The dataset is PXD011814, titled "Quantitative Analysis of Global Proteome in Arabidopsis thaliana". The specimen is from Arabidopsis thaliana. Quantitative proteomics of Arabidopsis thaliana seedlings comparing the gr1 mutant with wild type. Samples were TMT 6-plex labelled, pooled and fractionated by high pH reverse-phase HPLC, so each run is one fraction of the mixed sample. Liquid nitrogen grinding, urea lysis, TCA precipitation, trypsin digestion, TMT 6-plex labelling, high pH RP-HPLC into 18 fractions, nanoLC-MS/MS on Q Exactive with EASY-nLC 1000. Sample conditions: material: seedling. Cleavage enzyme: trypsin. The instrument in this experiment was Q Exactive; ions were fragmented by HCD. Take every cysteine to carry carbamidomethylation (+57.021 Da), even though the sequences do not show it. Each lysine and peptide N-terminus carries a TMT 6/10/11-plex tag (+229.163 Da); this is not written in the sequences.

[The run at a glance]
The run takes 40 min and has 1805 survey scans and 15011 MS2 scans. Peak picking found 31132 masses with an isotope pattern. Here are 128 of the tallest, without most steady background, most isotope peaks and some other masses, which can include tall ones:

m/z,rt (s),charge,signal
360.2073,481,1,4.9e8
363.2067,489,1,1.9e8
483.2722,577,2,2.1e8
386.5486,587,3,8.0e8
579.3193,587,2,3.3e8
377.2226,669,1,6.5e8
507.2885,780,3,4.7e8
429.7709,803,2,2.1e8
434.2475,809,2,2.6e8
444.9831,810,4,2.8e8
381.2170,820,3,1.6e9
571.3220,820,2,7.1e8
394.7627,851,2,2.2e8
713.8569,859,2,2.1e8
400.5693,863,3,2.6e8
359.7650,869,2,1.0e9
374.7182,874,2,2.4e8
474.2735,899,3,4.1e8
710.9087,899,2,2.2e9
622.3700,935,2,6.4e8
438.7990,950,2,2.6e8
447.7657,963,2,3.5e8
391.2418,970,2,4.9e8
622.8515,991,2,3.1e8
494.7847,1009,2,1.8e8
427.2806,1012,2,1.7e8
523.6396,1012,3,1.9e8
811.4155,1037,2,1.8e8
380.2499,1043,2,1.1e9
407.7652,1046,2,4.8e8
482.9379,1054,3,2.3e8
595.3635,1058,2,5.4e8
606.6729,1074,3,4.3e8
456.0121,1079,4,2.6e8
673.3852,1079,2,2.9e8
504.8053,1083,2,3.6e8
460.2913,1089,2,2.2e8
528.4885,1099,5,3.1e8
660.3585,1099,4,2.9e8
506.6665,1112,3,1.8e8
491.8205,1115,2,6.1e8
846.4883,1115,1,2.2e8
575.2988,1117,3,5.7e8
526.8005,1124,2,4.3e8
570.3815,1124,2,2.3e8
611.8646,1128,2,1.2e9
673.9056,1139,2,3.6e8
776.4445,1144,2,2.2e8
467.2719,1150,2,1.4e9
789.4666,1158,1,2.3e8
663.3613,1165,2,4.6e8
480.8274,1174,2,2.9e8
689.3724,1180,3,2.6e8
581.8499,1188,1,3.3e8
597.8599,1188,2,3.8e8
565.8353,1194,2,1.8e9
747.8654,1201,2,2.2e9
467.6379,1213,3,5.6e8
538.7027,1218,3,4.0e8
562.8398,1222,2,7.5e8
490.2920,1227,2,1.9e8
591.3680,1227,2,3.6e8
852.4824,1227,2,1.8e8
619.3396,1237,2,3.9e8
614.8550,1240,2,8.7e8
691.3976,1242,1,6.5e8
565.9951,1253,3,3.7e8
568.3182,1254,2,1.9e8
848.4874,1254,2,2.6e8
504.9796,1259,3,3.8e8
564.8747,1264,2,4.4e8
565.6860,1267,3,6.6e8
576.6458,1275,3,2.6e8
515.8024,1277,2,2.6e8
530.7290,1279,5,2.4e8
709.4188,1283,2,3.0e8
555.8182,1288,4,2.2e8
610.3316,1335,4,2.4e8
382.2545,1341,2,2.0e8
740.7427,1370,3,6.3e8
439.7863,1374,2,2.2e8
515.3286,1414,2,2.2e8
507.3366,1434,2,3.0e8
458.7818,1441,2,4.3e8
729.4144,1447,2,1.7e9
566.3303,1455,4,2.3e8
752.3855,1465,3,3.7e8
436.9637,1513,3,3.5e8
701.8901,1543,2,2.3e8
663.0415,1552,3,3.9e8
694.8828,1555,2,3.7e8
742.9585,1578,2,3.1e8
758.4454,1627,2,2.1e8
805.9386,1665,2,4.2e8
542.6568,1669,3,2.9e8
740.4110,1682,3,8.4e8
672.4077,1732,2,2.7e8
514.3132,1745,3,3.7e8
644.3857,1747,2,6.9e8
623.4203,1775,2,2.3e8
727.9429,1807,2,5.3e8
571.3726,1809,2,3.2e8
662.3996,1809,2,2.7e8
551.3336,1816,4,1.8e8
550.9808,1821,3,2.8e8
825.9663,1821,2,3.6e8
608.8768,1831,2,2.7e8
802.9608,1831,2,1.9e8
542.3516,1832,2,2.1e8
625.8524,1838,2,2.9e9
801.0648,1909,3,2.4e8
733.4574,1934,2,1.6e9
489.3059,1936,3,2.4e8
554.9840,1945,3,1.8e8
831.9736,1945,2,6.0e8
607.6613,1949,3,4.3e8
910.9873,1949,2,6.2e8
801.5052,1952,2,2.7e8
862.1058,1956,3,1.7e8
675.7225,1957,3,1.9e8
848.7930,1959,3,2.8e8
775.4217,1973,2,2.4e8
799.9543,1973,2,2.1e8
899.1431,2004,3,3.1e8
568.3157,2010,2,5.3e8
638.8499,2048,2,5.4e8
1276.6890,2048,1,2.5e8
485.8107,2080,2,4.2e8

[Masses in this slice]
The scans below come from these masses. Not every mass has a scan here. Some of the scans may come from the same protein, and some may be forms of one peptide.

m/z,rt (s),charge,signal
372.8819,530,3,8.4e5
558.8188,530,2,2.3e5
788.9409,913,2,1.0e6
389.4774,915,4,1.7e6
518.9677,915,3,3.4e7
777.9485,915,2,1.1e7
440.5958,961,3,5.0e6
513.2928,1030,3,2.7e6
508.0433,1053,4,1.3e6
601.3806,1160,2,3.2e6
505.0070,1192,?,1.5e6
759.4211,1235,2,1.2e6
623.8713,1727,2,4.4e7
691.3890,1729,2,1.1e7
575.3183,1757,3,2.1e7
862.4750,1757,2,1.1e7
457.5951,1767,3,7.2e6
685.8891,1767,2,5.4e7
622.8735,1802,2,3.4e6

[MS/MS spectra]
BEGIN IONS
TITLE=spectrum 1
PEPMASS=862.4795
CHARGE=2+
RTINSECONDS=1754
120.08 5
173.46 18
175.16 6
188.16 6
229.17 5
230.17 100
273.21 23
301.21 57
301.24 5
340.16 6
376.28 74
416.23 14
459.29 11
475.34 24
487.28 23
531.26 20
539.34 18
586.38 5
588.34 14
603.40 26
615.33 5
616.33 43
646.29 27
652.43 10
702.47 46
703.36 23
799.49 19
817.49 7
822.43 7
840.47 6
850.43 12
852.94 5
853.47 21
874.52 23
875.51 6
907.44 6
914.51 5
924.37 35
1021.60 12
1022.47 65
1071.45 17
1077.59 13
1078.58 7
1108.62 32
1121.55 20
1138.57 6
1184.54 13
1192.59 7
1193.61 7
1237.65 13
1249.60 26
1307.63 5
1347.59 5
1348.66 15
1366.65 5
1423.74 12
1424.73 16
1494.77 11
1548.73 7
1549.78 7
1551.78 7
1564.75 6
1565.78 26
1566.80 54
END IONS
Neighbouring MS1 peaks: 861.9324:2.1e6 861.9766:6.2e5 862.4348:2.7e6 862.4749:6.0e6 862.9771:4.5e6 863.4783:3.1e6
Assignments: 376.28 y1 +K | 475.34 y2 +V | 603.40 y3 +Q | 702.47 y4 +V | 817.49 y5 +D | 874.52 y6 +G | 1021.60 y7 +F | 1108.62 y8 +S | 1237.65 y9 +E | 1423.74 y10 +W | 301.21 b1 +A | 487.28 b2 +W | 616.33 b3 +E | 703.36 b4 +S | 850.43 b5 +F | 907.44 b6 +G | 1022.47 b7 +D | 1121.55 b8 +V | 1249.60 b9 +Q | 1348.66 b10 +V | 586.38 y3-NH3 | 799.49 y5-H2O | 273.21 a1 | 459.29 a2 | 588.34 a3 | 853.47 precursor-H2O 2+ | 120.08 immonium F | 230.17 cleaved tag | 1424.73 y10 13C
Shortlist:
  AWESFGDVQVK (prob. 0.90)
From: Succinate dehydrogenase [ubiquinone] flavoprotein subunit 1, mitochondrial (SDH1-1, O82663)

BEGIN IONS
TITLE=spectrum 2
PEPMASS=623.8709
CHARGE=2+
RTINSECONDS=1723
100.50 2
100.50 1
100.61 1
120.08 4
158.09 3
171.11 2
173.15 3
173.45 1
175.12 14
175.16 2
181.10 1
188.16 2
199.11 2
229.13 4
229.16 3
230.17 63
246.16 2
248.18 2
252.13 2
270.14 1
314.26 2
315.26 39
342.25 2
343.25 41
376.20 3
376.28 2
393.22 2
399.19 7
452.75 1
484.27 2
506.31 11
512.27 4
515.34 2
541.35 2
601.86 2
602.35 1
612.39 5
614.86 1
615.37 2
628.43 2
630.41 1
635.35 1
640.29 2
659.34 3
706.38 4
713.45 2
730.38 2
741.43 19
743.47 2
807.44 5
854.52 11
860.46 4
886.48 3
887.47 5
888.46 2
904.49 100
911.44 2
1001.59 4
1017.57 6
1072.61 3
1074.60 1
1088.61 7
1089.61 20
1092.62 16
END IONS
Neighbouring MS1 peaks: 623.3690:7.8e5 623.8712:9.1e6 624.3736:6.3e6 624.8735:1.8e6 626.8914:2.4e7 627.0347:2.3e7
Assignments: 175.12 y1 +R | 246.16 y2 +A | 393.22 y3 +F | 506.31 y4 +L | 635.35 y5 +E | 706.38 y6 +A | 807.44 y7 +T | 904.49 y8 +P | 452.75 y8 2+ | 343.25 b1 +I | 541.35 b3 +PT | 612.39 b4 +A | 741.43 b5 +E | 854.52 b6 +L | 1001.59 b7 +F | 158.09 y1-NH3 | 229.13 y2-NH3 | 376.20 y3-NH3 | 886.48 y8-H2O | 315.26 a1 | 614.86 precursor-H2O 2+ | 171.11 PT-CO internal | 181.10 PT-H2O internal | 199.11 PT internal | 252.13 PTA-H2O internal | 270.14 PTA internal | 399.19 PTAE internal | 512.27 PTAEL internal | 659.34 PTAELF internal | 120.08 immonium F | 230.17 cleaved tag | 615.37 precursor-H2O 2+ 13C
Shortlist:
  IPTAELFAR (prob. 0.99)
From: Probable mitochondrial-processing peptidase subunit beta, mitochondrial (MPPbeta, Q42290)

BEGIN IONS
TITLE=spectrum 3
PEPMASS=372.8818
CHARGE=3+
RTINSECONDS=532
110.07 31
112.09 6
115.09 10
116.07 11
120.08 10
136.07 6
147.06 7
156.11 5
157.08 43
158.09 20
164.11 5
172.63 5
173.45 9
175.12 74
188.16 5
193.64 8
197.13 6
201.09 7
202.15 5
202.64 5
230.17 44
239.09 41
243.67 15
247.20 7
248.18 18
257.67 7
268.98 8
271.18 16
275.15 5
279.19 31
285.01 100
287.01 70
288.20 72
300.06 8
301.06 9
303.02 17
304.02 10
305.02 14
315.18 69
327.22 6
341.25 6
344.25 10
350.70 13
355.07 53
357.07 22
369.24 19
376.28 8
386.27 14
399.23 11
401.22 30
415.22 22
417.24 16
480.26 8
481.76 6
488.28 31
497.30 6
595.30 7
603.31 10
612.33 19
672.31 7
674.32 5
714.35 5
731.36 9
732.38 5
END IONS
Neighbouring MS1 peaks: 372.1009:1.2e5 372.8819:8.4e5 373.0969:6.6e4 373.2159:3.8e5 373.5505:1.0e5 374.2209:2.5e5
Assignments: 175.12 y1 +R | 288.20 y2 +I | 417.24 y3 +E | 488.28 y4 +A | 603.31 y5 +D | 731.36 y6 +Q | 386.27 b1 +R | 193.64 b1 2+ | 257.67 b2 2+ +Q | 315.18 b3 2+ +D | 350.70 b4 2+ +A | 415.22 b5 2+ +E | 158.09 y1-NH3 | 271.18 y2-NH3 | 399.23 y3-H2O | 497.30 b2-NH3 | 612.33 b3-NH3 | 112.09 immonium R-NH3 | 230.17 cleaved tag
Shortlist:
  RQDAEIR (prob. 0.99)
From: Protein FLX-like 3 (FLXL3, Q9C717)

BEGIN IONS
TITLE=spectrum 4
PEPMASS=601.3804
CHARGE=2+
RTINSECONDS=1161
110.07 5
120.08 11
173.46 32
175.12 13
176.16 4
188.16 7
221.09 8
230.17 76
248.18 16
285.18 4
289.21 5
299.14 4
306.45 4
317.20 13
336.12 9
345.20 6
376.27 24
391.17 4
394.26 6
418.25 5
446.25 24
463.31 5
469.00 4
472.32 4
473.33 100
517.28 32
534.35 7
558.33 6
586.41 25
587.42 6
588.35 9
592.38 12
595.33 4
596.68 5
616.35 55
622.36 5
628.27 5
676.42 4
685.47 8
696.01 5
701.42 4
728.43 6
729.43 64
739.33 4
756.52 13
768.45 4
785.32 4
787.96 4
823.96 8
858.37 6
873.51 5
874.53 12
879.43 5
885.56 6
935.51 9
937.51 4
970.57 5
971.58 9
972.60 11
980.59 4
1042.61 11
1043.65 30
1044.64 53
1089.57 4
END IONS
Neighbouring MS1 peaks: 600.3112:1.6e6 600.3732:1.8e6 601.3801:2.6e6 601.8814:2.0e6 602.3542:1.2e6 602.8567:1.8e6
Assignments: 376.27 y1 +K | 473.33 y2 +P | 586.41 y3 +L | 685.47 y4 +V | 756.52 y5 +A | 885.56 y6 +E | 317.20 b1 +S | 446.25 b2 +E | 517.28 b3 +A | 616.35 b4 +V | 729.43 b5 +L | 289.21 a1 | 418.25 a2 | 588.35 a4 | 592.38 precursor-H2O 2+ | 230.17 cleaved tag
Shortlist:
  SEAVLPK (prob. 0.99)
From: Cysteine-rich repeat secretory protein 55 (CRRSP55, Q9LV60)

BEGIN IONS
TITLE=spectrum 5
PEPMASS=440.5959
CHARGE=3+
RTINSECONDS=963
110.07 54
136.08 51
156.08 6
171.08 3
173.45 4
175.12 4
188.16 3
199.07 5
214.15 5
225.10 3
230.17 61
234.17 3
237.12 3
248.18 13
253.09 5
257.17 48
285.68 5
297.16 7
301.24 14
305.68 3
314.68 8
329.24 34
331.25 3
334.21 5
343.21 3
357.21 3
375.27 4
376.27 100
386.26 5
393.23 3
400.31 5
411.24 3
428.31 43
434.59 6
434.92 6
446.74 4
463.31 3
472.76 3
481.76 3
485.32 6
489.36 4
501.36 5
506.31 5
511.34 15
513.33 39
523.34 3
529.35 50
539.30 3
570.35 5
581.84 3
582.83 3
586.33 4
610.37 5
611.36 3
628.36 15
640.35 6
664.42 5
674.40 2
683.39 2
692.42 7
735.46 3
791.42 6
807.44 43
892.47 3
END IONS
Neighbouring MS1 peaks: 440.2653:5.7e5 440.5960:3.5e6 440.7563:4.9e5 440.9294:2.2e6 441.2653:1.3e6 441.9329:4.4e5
Assignments: no assignments
Shortlist: unassigned

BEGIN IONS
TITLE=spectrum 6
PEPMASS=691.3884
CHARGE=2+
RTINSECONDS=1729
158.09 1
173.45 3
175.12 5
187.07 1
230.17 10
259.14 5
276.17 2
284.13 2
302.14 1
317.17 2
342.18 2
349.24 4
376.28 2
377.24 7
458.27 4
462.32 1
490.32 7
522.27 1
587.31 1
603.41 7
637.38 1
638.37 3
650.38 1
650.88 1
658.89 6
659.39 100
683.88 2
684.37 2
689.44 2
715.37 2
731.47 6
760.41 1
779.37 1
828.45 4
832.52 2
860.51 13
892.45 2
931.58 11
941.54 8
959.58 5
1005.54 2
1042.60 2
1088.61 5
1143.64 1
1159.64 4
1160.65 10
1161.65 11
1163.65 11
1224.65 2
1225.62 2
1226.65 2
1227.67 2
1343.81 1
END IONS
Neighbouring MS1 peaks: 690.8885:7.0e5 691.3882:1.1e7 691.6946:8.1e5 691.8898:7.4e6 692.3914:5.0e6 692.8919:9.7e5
Assignments: 175.12 y1 +R | 276.17 y2 +T | 522.27 y4 +VM[Oxidation] | 779.37 y6 +QE | 892.45 y7 +L | 1005.54 y8 +L | 377.24 b1 +F | 490.32 b2 +L | 603.41 b3 +L | 731.47 b4 +Q | 860.51 b5 +E | 959.58 b6 +V | 158.09 y1-NH3 | 259.14 y2-NH3 | 458.27 y4-CH4SO | 587.31 y5-CH4SO | 715.37 y6-CH4SO | 828.45 y7-CH4SO | 941.54 y8-CH4SO | 1088.61 b7-H2O | 349.24 a1 | 462.32 a2 | 931.58 a6 | 659.39 precursor-CH4SO 2+ | 230.17 cleaved tag
Shortlist:
  FLLQEVM[Oxidation]TR (prob. 0.99)
From: Photosynthetic NDH subunit of lumenal location 3, chloroplastic (PNSL3, Q9SGH4)

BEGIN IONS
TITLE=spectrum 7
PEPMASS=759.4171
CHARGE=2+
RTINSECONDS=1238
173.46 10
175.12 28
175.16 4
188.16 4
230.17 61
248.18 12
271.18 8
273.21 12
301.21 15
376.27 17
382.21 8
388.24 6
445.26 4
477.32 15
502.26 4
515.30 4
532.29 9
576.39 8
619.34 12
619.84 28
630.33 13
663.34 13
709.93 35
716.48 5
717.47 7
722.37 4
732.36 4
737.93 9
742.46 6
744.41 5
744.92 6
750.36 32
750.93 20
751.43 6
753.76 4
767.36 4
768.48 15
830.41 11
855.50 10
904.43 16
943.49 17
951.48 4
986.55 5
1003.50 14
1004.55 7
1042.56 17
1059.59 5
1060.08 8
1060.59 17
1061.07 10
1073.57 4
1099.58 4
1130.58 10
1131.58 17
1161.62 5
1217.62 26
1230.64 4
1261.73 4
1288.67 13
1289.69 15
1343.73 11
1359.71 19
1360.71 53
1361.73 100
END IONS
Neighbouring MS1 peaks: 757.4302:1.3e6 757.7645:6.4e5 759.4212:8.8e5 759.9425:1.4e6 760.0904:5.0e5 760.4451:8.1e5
Assignments: 175.12 y1 +R | 768.48 y7 | 855.50 y8 +S | 986.55 y9 +M | 1073.57 y10 +S | 1130.58 y11 +G | 1217.62 y12 +S | 301.21 b1 +A | 388.24 b2 +S | 445.26 b3 +G | 532.29 b4 +S | 663.34 b5 +M | 750.36 b6 +S | 904.43 b8 +PG | 1003.50 b9 +V | 1131.58 b10 +Q | 1230.64 b11 +V | 1343.73 b12 +L | 271.18 y2-NH3 | 732.36 b6-H2O | 273.21 a1 | 722.37 a6 | 382.21 PGVQ internal | 230.17 cleaved tag
Shortlist:
  ASGSMSPGVQVLR (prob. 0.99)
From: Golgi SNAP receptor complex member 1-2 (GOS12, O22151)

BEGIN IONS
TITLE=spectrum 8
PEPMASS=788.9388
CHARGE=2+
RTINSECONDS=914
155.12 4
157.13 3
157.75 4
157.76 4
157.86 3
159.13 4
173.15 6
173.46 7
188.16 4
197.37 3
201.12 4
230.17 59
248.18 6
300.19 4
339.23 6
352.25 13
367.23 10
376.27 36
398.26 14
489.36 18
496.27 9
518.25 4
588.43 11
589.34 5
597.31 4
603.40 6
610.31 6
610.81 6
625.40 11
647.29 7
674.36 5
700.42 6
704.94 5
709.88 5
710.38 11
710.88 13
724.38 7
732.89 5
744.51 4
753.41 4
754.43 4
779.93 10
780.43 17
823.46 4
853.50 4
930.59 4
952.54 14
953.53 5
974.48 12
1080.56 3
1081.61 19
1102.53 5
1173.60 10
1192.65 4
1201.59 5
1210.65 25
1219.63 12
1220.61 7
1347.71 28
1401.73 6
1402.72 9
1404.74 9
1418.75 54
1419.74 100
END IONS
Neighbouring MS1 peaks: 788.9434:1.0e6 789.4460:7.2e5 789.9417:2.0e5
Assignments: 376.27 y1 +K | 603.40 y3 +QV | 754.43 y4 +E[Cation:Na] | 853.50 y5 +V | 1081.61 y7 +EV | 1210.65 y8 +E | 367.23 b1 +H | 496.27 b2 +E | 724.38 b4 +EV | 823.46 b5 +V | 974.48 b6 +E[Cation:Na] | 1102.53 b7 +Q | 1201.59 b8 +V | 1192.65 y8-H2O | 339.23 a1 | 597.31 a3 | 1173.60 a8 | 779.93 precursor-H2O 2+ | 780.43 precursor-NH3 2+ | 230.17 cleaved tag
Shortlist:
  HEEVVEQVK, carrying a sodium ion in place of a proton (+21.982 Da) at an undetermined site (prob. 0.90)
From: Probable mitochondrial-processing peptidase subunit beta, mitochondrial (MPPbeta, Q42290)

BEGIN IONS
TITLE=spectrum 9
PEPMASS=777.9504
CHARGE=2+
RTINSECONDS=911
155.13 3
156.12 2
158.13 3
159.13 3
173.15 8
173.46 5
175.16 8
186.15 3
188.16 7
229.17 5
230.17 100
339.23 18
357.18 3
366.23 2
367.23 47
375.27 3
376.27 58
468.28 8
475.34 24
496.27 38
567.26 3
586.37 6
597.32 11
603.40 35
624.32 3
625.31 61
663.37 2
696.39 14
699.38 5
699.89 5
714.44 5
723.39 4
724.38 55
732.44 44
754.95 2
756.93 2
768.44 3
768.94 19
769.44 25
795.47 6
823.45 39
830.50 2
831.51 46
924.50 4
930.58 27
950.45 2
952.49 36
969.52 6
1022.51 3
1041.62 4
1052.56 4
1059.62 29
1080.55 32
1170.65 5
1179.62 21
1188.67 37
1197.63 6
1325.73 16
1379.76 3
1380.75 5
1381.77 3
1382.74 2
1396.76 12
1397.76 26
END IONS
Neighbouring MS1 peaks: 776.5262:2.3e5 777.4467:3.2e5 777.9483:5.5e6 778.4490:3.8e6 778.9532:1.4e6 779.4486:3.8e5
Relative to scan 8, this peptide measures about 21.98 Da lighter. Shared peaks include that scan's b1, b2, b4, b5, y1 and y3. Moved by the same mass: scan 8's b6 to 952.49, b7 to 1080.55, b8 to 1179.62, y4 to 732.44, y5 to 831.51.
Assignments: 376.27 y1 +K | 475.34 y2 +V | 603.40 y3 +Q | 732.44 y4 +E | 831.51 y5 +V | 930.58 y6 +V | 1059.62 y7 +E | 1188.67 y8 +E | 367.23 b1 +H | 496.27 b2 +E | 625.31 b3 +E | 724.38 b4 +V | 823.45 b5 +V | 952.49 b6 +E | 1080.55 b7 +Q | 1179.62 b8 +V | 586.37 y3-NH3 | 1041.62 y7-H2O | 1170.65 y8-H2O | 339.23 a1 | 468.28 a2 | 597.32 a3 | 696.39 a4 | 924.50 a6 | 1052.56 a7 | 768.94 precursor-H2O 2+ | 769.44 precursor-NH3 2+ | 357.18 VEQ internal | 230.17 cleaved tag
Shortlist:
  HEEVVEQVK (prob. 0.99)
From: Probable mitochondrial-processing peptidase subunit beta, mitochondrial (MPPbeta, Q42290)

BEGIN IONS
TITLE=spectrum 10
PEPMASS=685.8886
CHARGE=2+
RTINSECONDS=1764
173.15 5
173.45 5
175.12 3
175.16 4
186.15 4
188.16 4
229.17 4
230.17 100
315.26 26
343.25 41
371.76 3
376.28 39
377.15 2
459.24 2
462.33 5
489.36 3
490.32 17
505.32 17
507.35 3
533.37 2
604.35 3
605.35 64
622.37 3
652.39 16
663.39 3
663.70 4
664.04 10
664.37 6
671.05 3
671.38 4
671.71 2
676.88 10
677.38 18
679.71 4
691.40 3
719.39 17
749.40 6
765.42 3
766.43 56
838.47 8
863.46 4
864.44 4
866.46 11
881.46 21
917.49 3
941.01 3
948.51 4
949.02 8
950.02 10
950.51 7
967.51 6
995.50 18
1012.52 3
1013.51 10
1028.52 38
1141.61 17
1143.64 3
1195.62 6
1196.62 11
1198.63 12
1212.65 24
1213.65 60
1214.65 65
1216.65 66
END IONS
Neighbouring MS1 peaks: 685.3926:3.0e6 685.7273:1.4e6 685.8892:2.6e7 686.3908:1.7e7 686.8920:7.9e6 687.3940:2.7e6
Assignments: 376.28 y1 +K | 505.32 y2 +E | 652.39 y3 +F | 766.43 y4 +N | 881.46 y5 +D | 1028.52 y6 +F | 343.25 b1 +L | 490.32 b2 +F | 605.35 b3 +D | 719.39 b4 +N | 866.46 b5 +F | 995.50 b6 +E | 749.40 y4-NH3 | 315.26 a1 | 462.33 a2 | 691.40 a4 | 838.47 a5 | 967.51 a6 | 676.88 precursor-H2O 2+ | 677.38 precursor-NH3 2+ | 377.15 FDN internal | 230.17 cleaved tag
Shortlist:
  LFDNFEK (prob. 0.99)
From: Photosynthetic NDH subunit of lumenal location 3, chloroplastic (PNSL3, Q9SGH4)

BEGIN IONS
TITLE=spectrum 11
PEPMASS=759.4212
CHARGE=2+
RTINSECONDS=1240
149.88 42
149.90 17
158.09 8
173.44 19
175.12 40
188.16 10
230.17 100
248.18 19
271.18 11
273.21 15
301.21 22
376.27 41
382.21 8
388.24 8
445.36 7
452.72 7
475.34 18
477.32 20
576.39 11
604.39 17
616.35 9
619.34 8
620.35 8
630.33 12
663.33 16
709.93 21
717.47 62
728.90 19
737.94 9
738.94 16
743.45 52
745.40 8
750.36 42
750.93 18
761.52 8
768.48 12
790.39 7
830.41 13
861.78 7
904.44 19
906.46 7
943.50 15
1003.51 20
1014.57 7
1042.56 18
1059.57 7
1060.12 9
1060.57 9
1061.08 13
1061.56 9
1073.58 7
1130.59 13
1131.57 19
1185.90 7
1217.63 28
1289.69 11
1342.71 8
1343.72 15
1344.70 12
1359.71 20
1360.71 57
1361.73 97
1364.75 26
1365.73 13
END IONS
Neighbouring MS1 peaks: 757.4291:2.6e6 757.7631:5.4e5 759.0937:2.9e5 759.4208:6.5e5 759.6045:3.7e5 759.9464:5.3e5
The same precursor as scan 7 and at about the same time. The peaks in common include scan 7's b9, b10, b12, y1, y7, y10, y11 and y12.
Assignments: 175.12 y1 +R | 768.48 y7 | 1073.58 y10 +SMS | 1130.59 y11 +G | 1217.63 y12 +S | 301.21 b1 +A | 388.24 b2 +S | 663.33 b5 +GSM | 750.36 b6 +S | 904.44 b8 +PG | 1003.51 b9 +V | 1131.57 b10 +Q | 1343.72 b12 +VL | 158.09 y1-NH3 | 271.18 y2-NH3 | 273.21 a1 | 382.21 PGVQ internal | 230.17 cleaved tag
Shortlist:
  ASGSMSPGVQVLR (prob. 0.99)
From: Golgi SNAP receptor complex member 1-2 (GOS12, O22151)

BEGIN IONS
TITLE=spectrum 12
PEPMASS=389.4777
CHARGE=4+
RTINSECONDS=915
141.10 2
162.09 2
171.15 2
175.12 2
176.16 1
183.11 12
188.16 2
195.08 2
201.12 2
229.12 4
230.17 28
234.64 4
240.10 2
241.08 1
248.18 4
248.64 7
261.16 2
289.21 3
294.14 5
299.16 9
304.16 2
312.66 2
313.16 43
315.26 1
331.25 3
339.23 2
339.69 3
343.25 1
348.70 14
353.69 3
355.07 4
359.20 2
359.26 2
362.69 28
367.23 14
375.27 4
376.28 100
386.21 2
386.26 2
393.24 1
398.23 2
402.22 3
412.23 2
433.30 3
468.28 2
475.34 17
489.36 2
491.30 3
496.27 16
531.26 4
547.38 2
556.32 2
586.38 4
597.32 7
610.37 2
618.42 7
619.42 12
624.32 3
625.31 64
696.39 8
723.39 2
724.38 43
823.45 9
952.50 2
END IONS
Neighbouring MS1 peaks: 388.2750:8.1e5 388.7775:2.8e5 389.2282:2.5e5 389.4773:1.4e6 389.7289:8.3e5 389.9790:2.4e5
Same neutral mass as scan 9, in a different charge state and at about the same time. The peaks in common include scan 9's b1, b2, b3, b4, b5, b6, y1 and y2.
Assignments: 376.28 y1 +K | 475.34 y2 +V | 367.23 b1 +H | 496.27 b2 +E | 248.64 b2 2+ | 625.31 b3 +E | 313.16 b3 2+ | 724.38 b4 +V | 362.69 b4 2+ | 823.45 b5 +V | 412.23 b5 2+ | 952.50 b6 +E | 586.38 y3-NH3 | 304.16 b3-H2O 2+ | 353.69 b4-H2O 2+ | 339.23 a1 | 468.28 a2 | 597.32 a3 | 696.39 a4 | 201.12 EV-CO internal | 229.12 EV internal | 230.17 cleaved tag
Shortlist:
  HEEVVEQVK (prob. 0.99)
From: Probable mitochondrial-processing peptidase subunit beta, mitochondrial (MPPbeta, Q42290)

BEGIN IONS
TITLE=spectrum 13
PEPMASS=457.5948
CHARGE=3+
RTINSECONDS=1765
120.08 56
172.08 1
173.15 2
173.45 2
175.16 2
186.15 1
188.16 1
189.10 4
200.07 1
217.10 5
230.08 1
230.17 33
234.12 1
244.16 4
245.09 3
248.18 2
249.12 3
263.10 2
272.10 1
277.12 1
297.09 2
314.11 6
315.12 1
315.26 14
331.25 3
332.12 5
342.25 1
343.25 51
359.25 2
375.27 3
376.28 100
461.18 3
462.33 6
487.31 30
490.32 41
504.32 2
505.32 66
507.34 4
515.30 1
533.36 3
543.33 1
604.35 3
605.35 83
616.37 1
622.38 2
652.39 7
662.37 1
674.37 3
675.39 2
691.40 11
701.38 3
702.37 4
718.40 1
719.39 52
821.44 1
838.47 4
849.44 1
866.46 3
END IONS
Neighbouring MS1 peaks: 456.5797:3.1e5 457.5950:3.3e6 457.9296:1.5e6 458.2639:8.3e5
Same neutral mass as scan 10, at another charge and at about the same time. The peaks in common include scan 10's b1, b2, b3, b4, b5, y1, y2 and y3.
Assignments: 376.28 y1 +K | 505.32 y2 +E | 652.39 y3 +F | 343.25 b1 +L | 490.32 b2 +F | 605.35 b3 +D | 719.39 b4 +N | 866.46 b5 +F | 359.25 y1-NH3 | 487.31 y2-H2O | 244.16 y2-H2O 2+ | 701.38 b4-H2O | 702.37 b4-NH3 | 849.44 b5-NH3 | 315.26 a1 | 462.33 a2 | 691.40 a4 | 838.47 a5 | 230.08 DN internal | 249.12 FE-CO internal | 263.10 FD internal | 277.12 FE internal | 120.08 immonium F | 230.17 cleaved tag
Shortlist:
  LFDNFEK (prob. 0.99)
From: Photosynthetic NDH subunit of lumenal location 3, chloroplastic (PNSL3, Q9SGH4)

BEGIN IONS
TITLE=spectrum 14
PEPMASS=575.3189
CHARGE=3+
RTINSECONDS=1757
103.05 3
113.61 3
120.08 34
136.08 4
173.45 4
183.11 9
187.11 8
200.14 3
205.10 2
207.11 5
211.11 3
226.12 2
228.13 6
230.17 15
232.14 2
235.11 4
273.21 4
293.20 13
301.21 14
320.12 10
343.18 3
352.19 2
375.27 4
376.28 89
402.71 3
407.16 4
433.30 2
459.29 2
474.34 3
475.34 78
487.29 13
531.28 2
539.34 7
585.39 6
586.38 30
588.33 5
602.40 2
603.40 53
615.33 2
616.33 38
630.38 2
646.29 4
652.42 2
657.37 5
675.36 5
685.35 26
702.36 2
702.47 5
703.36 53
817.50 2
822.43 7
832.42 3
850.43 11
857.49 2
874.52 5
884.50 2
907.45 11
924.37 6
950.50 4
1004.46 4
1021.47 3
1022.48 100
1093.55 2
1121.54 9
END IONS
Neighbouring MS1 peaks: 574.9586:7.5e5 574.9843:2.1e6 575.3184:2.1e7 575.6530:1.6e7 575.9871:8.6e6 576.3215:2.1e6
The same neutral mass as scan 1, at another charge and at about the same time. The peaks in common include scan 1's b7, b8, y1, y2, y3, y4, y5 and y6.
Assignments: 376.28 y1 +K | 475.34 y2 +V | 603.40 y3 +Q | 702.47 y4 +V | 817.50 y5 +D | 874.52 y6 +G | 301.21 b1 +A | 487.29 b2 +W | 616.33 b3 +E | 703.36 b4 +S | 850.43 b5 +F | 907.45 b6 +G | 1022.48 b7 +D | 1121.54 b8 +V | 585.39 y3-H2O | 586.38 y3-NH3 | 857.49 y6-NH3 | 685.35 b4-H2O | 832.42 b5-H2O | 1004.46 b7-H2O | 273.21 a1 | 459.29 a2 | 588.33 a3 | 675.36 a4 | 822.43 a5 | 1093.55 a8 | 200.14 VQ-CO internal | 205.10 FG internal | 207.11 SF-CO internal | 228.13 VQ internal | 235.11 SF internal | 320.12 FGD internal | 407.16 SFGD internal | 120.08 immonium F | 230.17 cleaved tag
Shortlist:
  AWESFGDVQVK (prob. 0.99)
From: Succinate dehydrogenase [ubiquinone] flavoprotein subunit 1, mitochondrial (SDH1-1, O82663)

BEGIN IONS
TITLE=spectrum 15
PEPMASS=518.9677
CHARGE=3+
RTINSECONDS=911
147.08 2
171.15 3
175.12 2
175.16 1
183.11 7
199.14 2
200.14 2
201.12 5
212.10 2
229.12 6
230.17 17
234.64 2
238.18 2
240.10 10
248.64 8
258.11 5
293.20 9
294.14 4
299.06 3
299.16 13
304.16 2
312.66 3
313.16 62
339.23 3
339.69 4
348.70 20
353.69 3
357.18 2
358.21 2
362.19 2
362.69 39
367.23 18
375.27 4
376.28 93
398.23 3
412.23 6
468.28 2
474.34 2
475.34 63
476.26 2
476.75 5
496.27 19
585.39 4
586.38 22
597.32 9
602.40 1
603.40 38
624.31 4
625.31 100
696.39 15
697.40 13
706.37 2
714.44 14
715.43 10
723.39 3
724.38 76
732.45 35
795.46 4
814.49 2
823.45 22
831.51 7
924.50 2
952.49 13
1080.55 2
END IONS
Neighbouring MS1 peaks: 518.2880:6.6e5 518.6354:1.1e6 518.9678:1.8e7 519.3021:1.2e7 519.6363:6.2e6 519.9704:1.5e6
Same neutral mass as scan 12, at another charge and at about the same time. The peaks in common include that scan's b3 2+, b4, b4 2+, b5, b5 2+, b6, y1 and y2.
Assignments: 376.28 y1 +K | 475.34 y2 +V | 238.18 y2 2+ | 603.40 y3 +Q | 732.45 y4 +E | 831.51 y5 +V | 367.23 b1 +H | 496.27 b2 +E | 248.64 b2 2+ | 625.31 b3 +E | 313.16 b3 2+ | 724.38 b4 +V | 362.69 b4 2+ | 823.45 b5 +V | 412.23 b5 2+ | 952.49 b6 +E | 476.75 b6 2+ | 1080.55 b7 +Q | 585.39 y3-H2O | 586.38 y3-NH3 | 714.44 y4-H2O | 358.21 y4-NH3 2+ | 814.49 y5-NH3 | 304.16 b3-H2O 2+ | 706.37 b4-H2O | 353.69 b4-H2O 2+ | 339.23 a1 | 468.28 a2 | 597.32 a3 | 696.39 a4 | 924.50 a6 | 171.15 VV-CO internal | 199.14 VV internal | 201.12 EV-CO internal | 229.12 EV internal | 240.10 EQ-H2O internal | 258.11 EQ internal | 357.18 VEQ internal | 230.17 cleaved tag
Shortlist:
  HEEVVEQVK (prob. 0.99)
From: Probable mitochondrial-processing peptidase subunit beta, mitochondrial (MPPbeta, Q42290)

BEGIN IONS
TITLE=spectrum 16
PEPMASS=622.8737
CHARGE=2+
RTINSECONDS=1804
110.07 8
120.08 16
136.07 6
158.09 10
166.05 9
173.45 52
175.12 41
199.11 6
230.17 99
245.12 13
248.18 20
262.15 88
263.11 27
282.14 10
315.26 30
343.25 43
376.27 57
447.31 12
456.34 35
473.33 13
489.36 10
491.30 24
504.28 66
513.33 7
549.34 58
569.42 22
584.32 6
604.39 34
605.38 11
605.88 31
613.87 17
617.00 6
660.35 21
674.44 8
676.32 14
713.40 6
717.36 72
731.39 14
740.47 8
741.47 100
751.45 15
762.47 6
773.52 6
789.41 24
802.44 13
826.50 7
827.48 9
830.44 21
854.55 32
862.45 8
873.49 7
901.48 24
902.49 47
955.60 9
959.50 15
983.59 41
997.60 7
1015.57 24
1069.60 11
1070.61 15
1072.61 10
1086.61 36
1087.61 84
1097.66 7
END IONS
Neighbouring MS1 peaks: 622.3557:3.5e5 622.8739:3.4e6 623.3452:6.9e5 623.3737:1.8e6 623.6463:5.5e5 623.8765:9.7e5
Assignments: 175.12 y1 +R | 262.15 y2 +S | 504.28 y4 +LE | 676.32 y6 +GD | 789.41 y7 +L | 902.49 y8 +L | 343.25 b1 +L | 456.34 b2 +L | 569.42 b3 +L | 741.47 b5 +GD | 854.55 b6 +L | 983.59 b7 +E | 158.09 y1-NH3 | 245.12 y2-NH3 | 315.26 a1 | 955.60 a7 | 613.87 precursor-H2O 2+ | 230.17 cleaved tag
Shortlist:
  LLLGDLESR (prob. 0.99)
From: Exocyst complex component SEC3A (SEC3A, Q9SX85) (or a close relative)

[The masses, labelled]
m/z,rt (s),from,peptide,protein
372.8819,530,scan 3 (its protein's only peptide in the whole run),RQDAEIR,FLXL3 (rests on one peptide)
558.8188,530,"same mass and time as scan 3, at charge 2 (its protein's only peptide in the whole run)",RQDAEIR,FLXL3 (rests on one peptide)
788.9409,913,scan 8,HEEVVEQVK + a sodium ion in place of a proton (+21.982 Da) (site open),MPPbeta
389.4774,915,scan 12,HEEVVEQVK,MPPbeta
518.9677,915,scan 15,HEEVVEQVK,MPPbeta
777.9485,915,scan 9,HEEVVEQVK,MPPbeta
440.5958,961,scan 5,unassigned,-
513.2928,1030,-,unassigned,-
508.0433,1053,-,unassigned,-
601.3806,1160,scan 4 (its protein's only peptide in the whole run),SEAVLPK,CRRSP55 (rests on one peptide)
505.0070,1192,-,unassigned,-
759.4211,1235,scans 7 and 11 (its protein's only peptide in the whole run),ASGSMSPGVQVLR,GOS12 (rests on one peptide)
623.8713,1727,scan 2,IPTAELFAR,MPPbeta
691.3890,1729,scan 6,FLLQEVM[Oxidation]TR,PNSL3
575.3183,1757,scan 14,AWESFGDVQVK,SDH1-1
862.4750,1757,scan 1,AWESFGDVQVK,SDH1-1
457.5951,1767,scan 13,LFDNFEK,PNSL3
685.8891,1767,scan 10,LFDNFEK,PNSL3
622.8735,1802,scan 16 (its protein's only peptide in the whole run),LLLGDLESR,SEC3A (or a close relative) (rests on one peptide)

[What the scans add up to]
- Scans 2, 8, 9, 12 and 15: 2 peptides of Probable mitochondrial-processing peptidase subunit beta, mitochondrial (MPPbeta, Q42290). These scans cover residues 289-297 and 475-483 of its 531 residues.
- Scans 6, 10 and 13: 2 peptides of Photosynthetic NDH subunit of lumenal location 3, chloroplastic (PNSL3, Q9SGH4). These scans cover residues 182-188 and 210-218 of its 220 residues.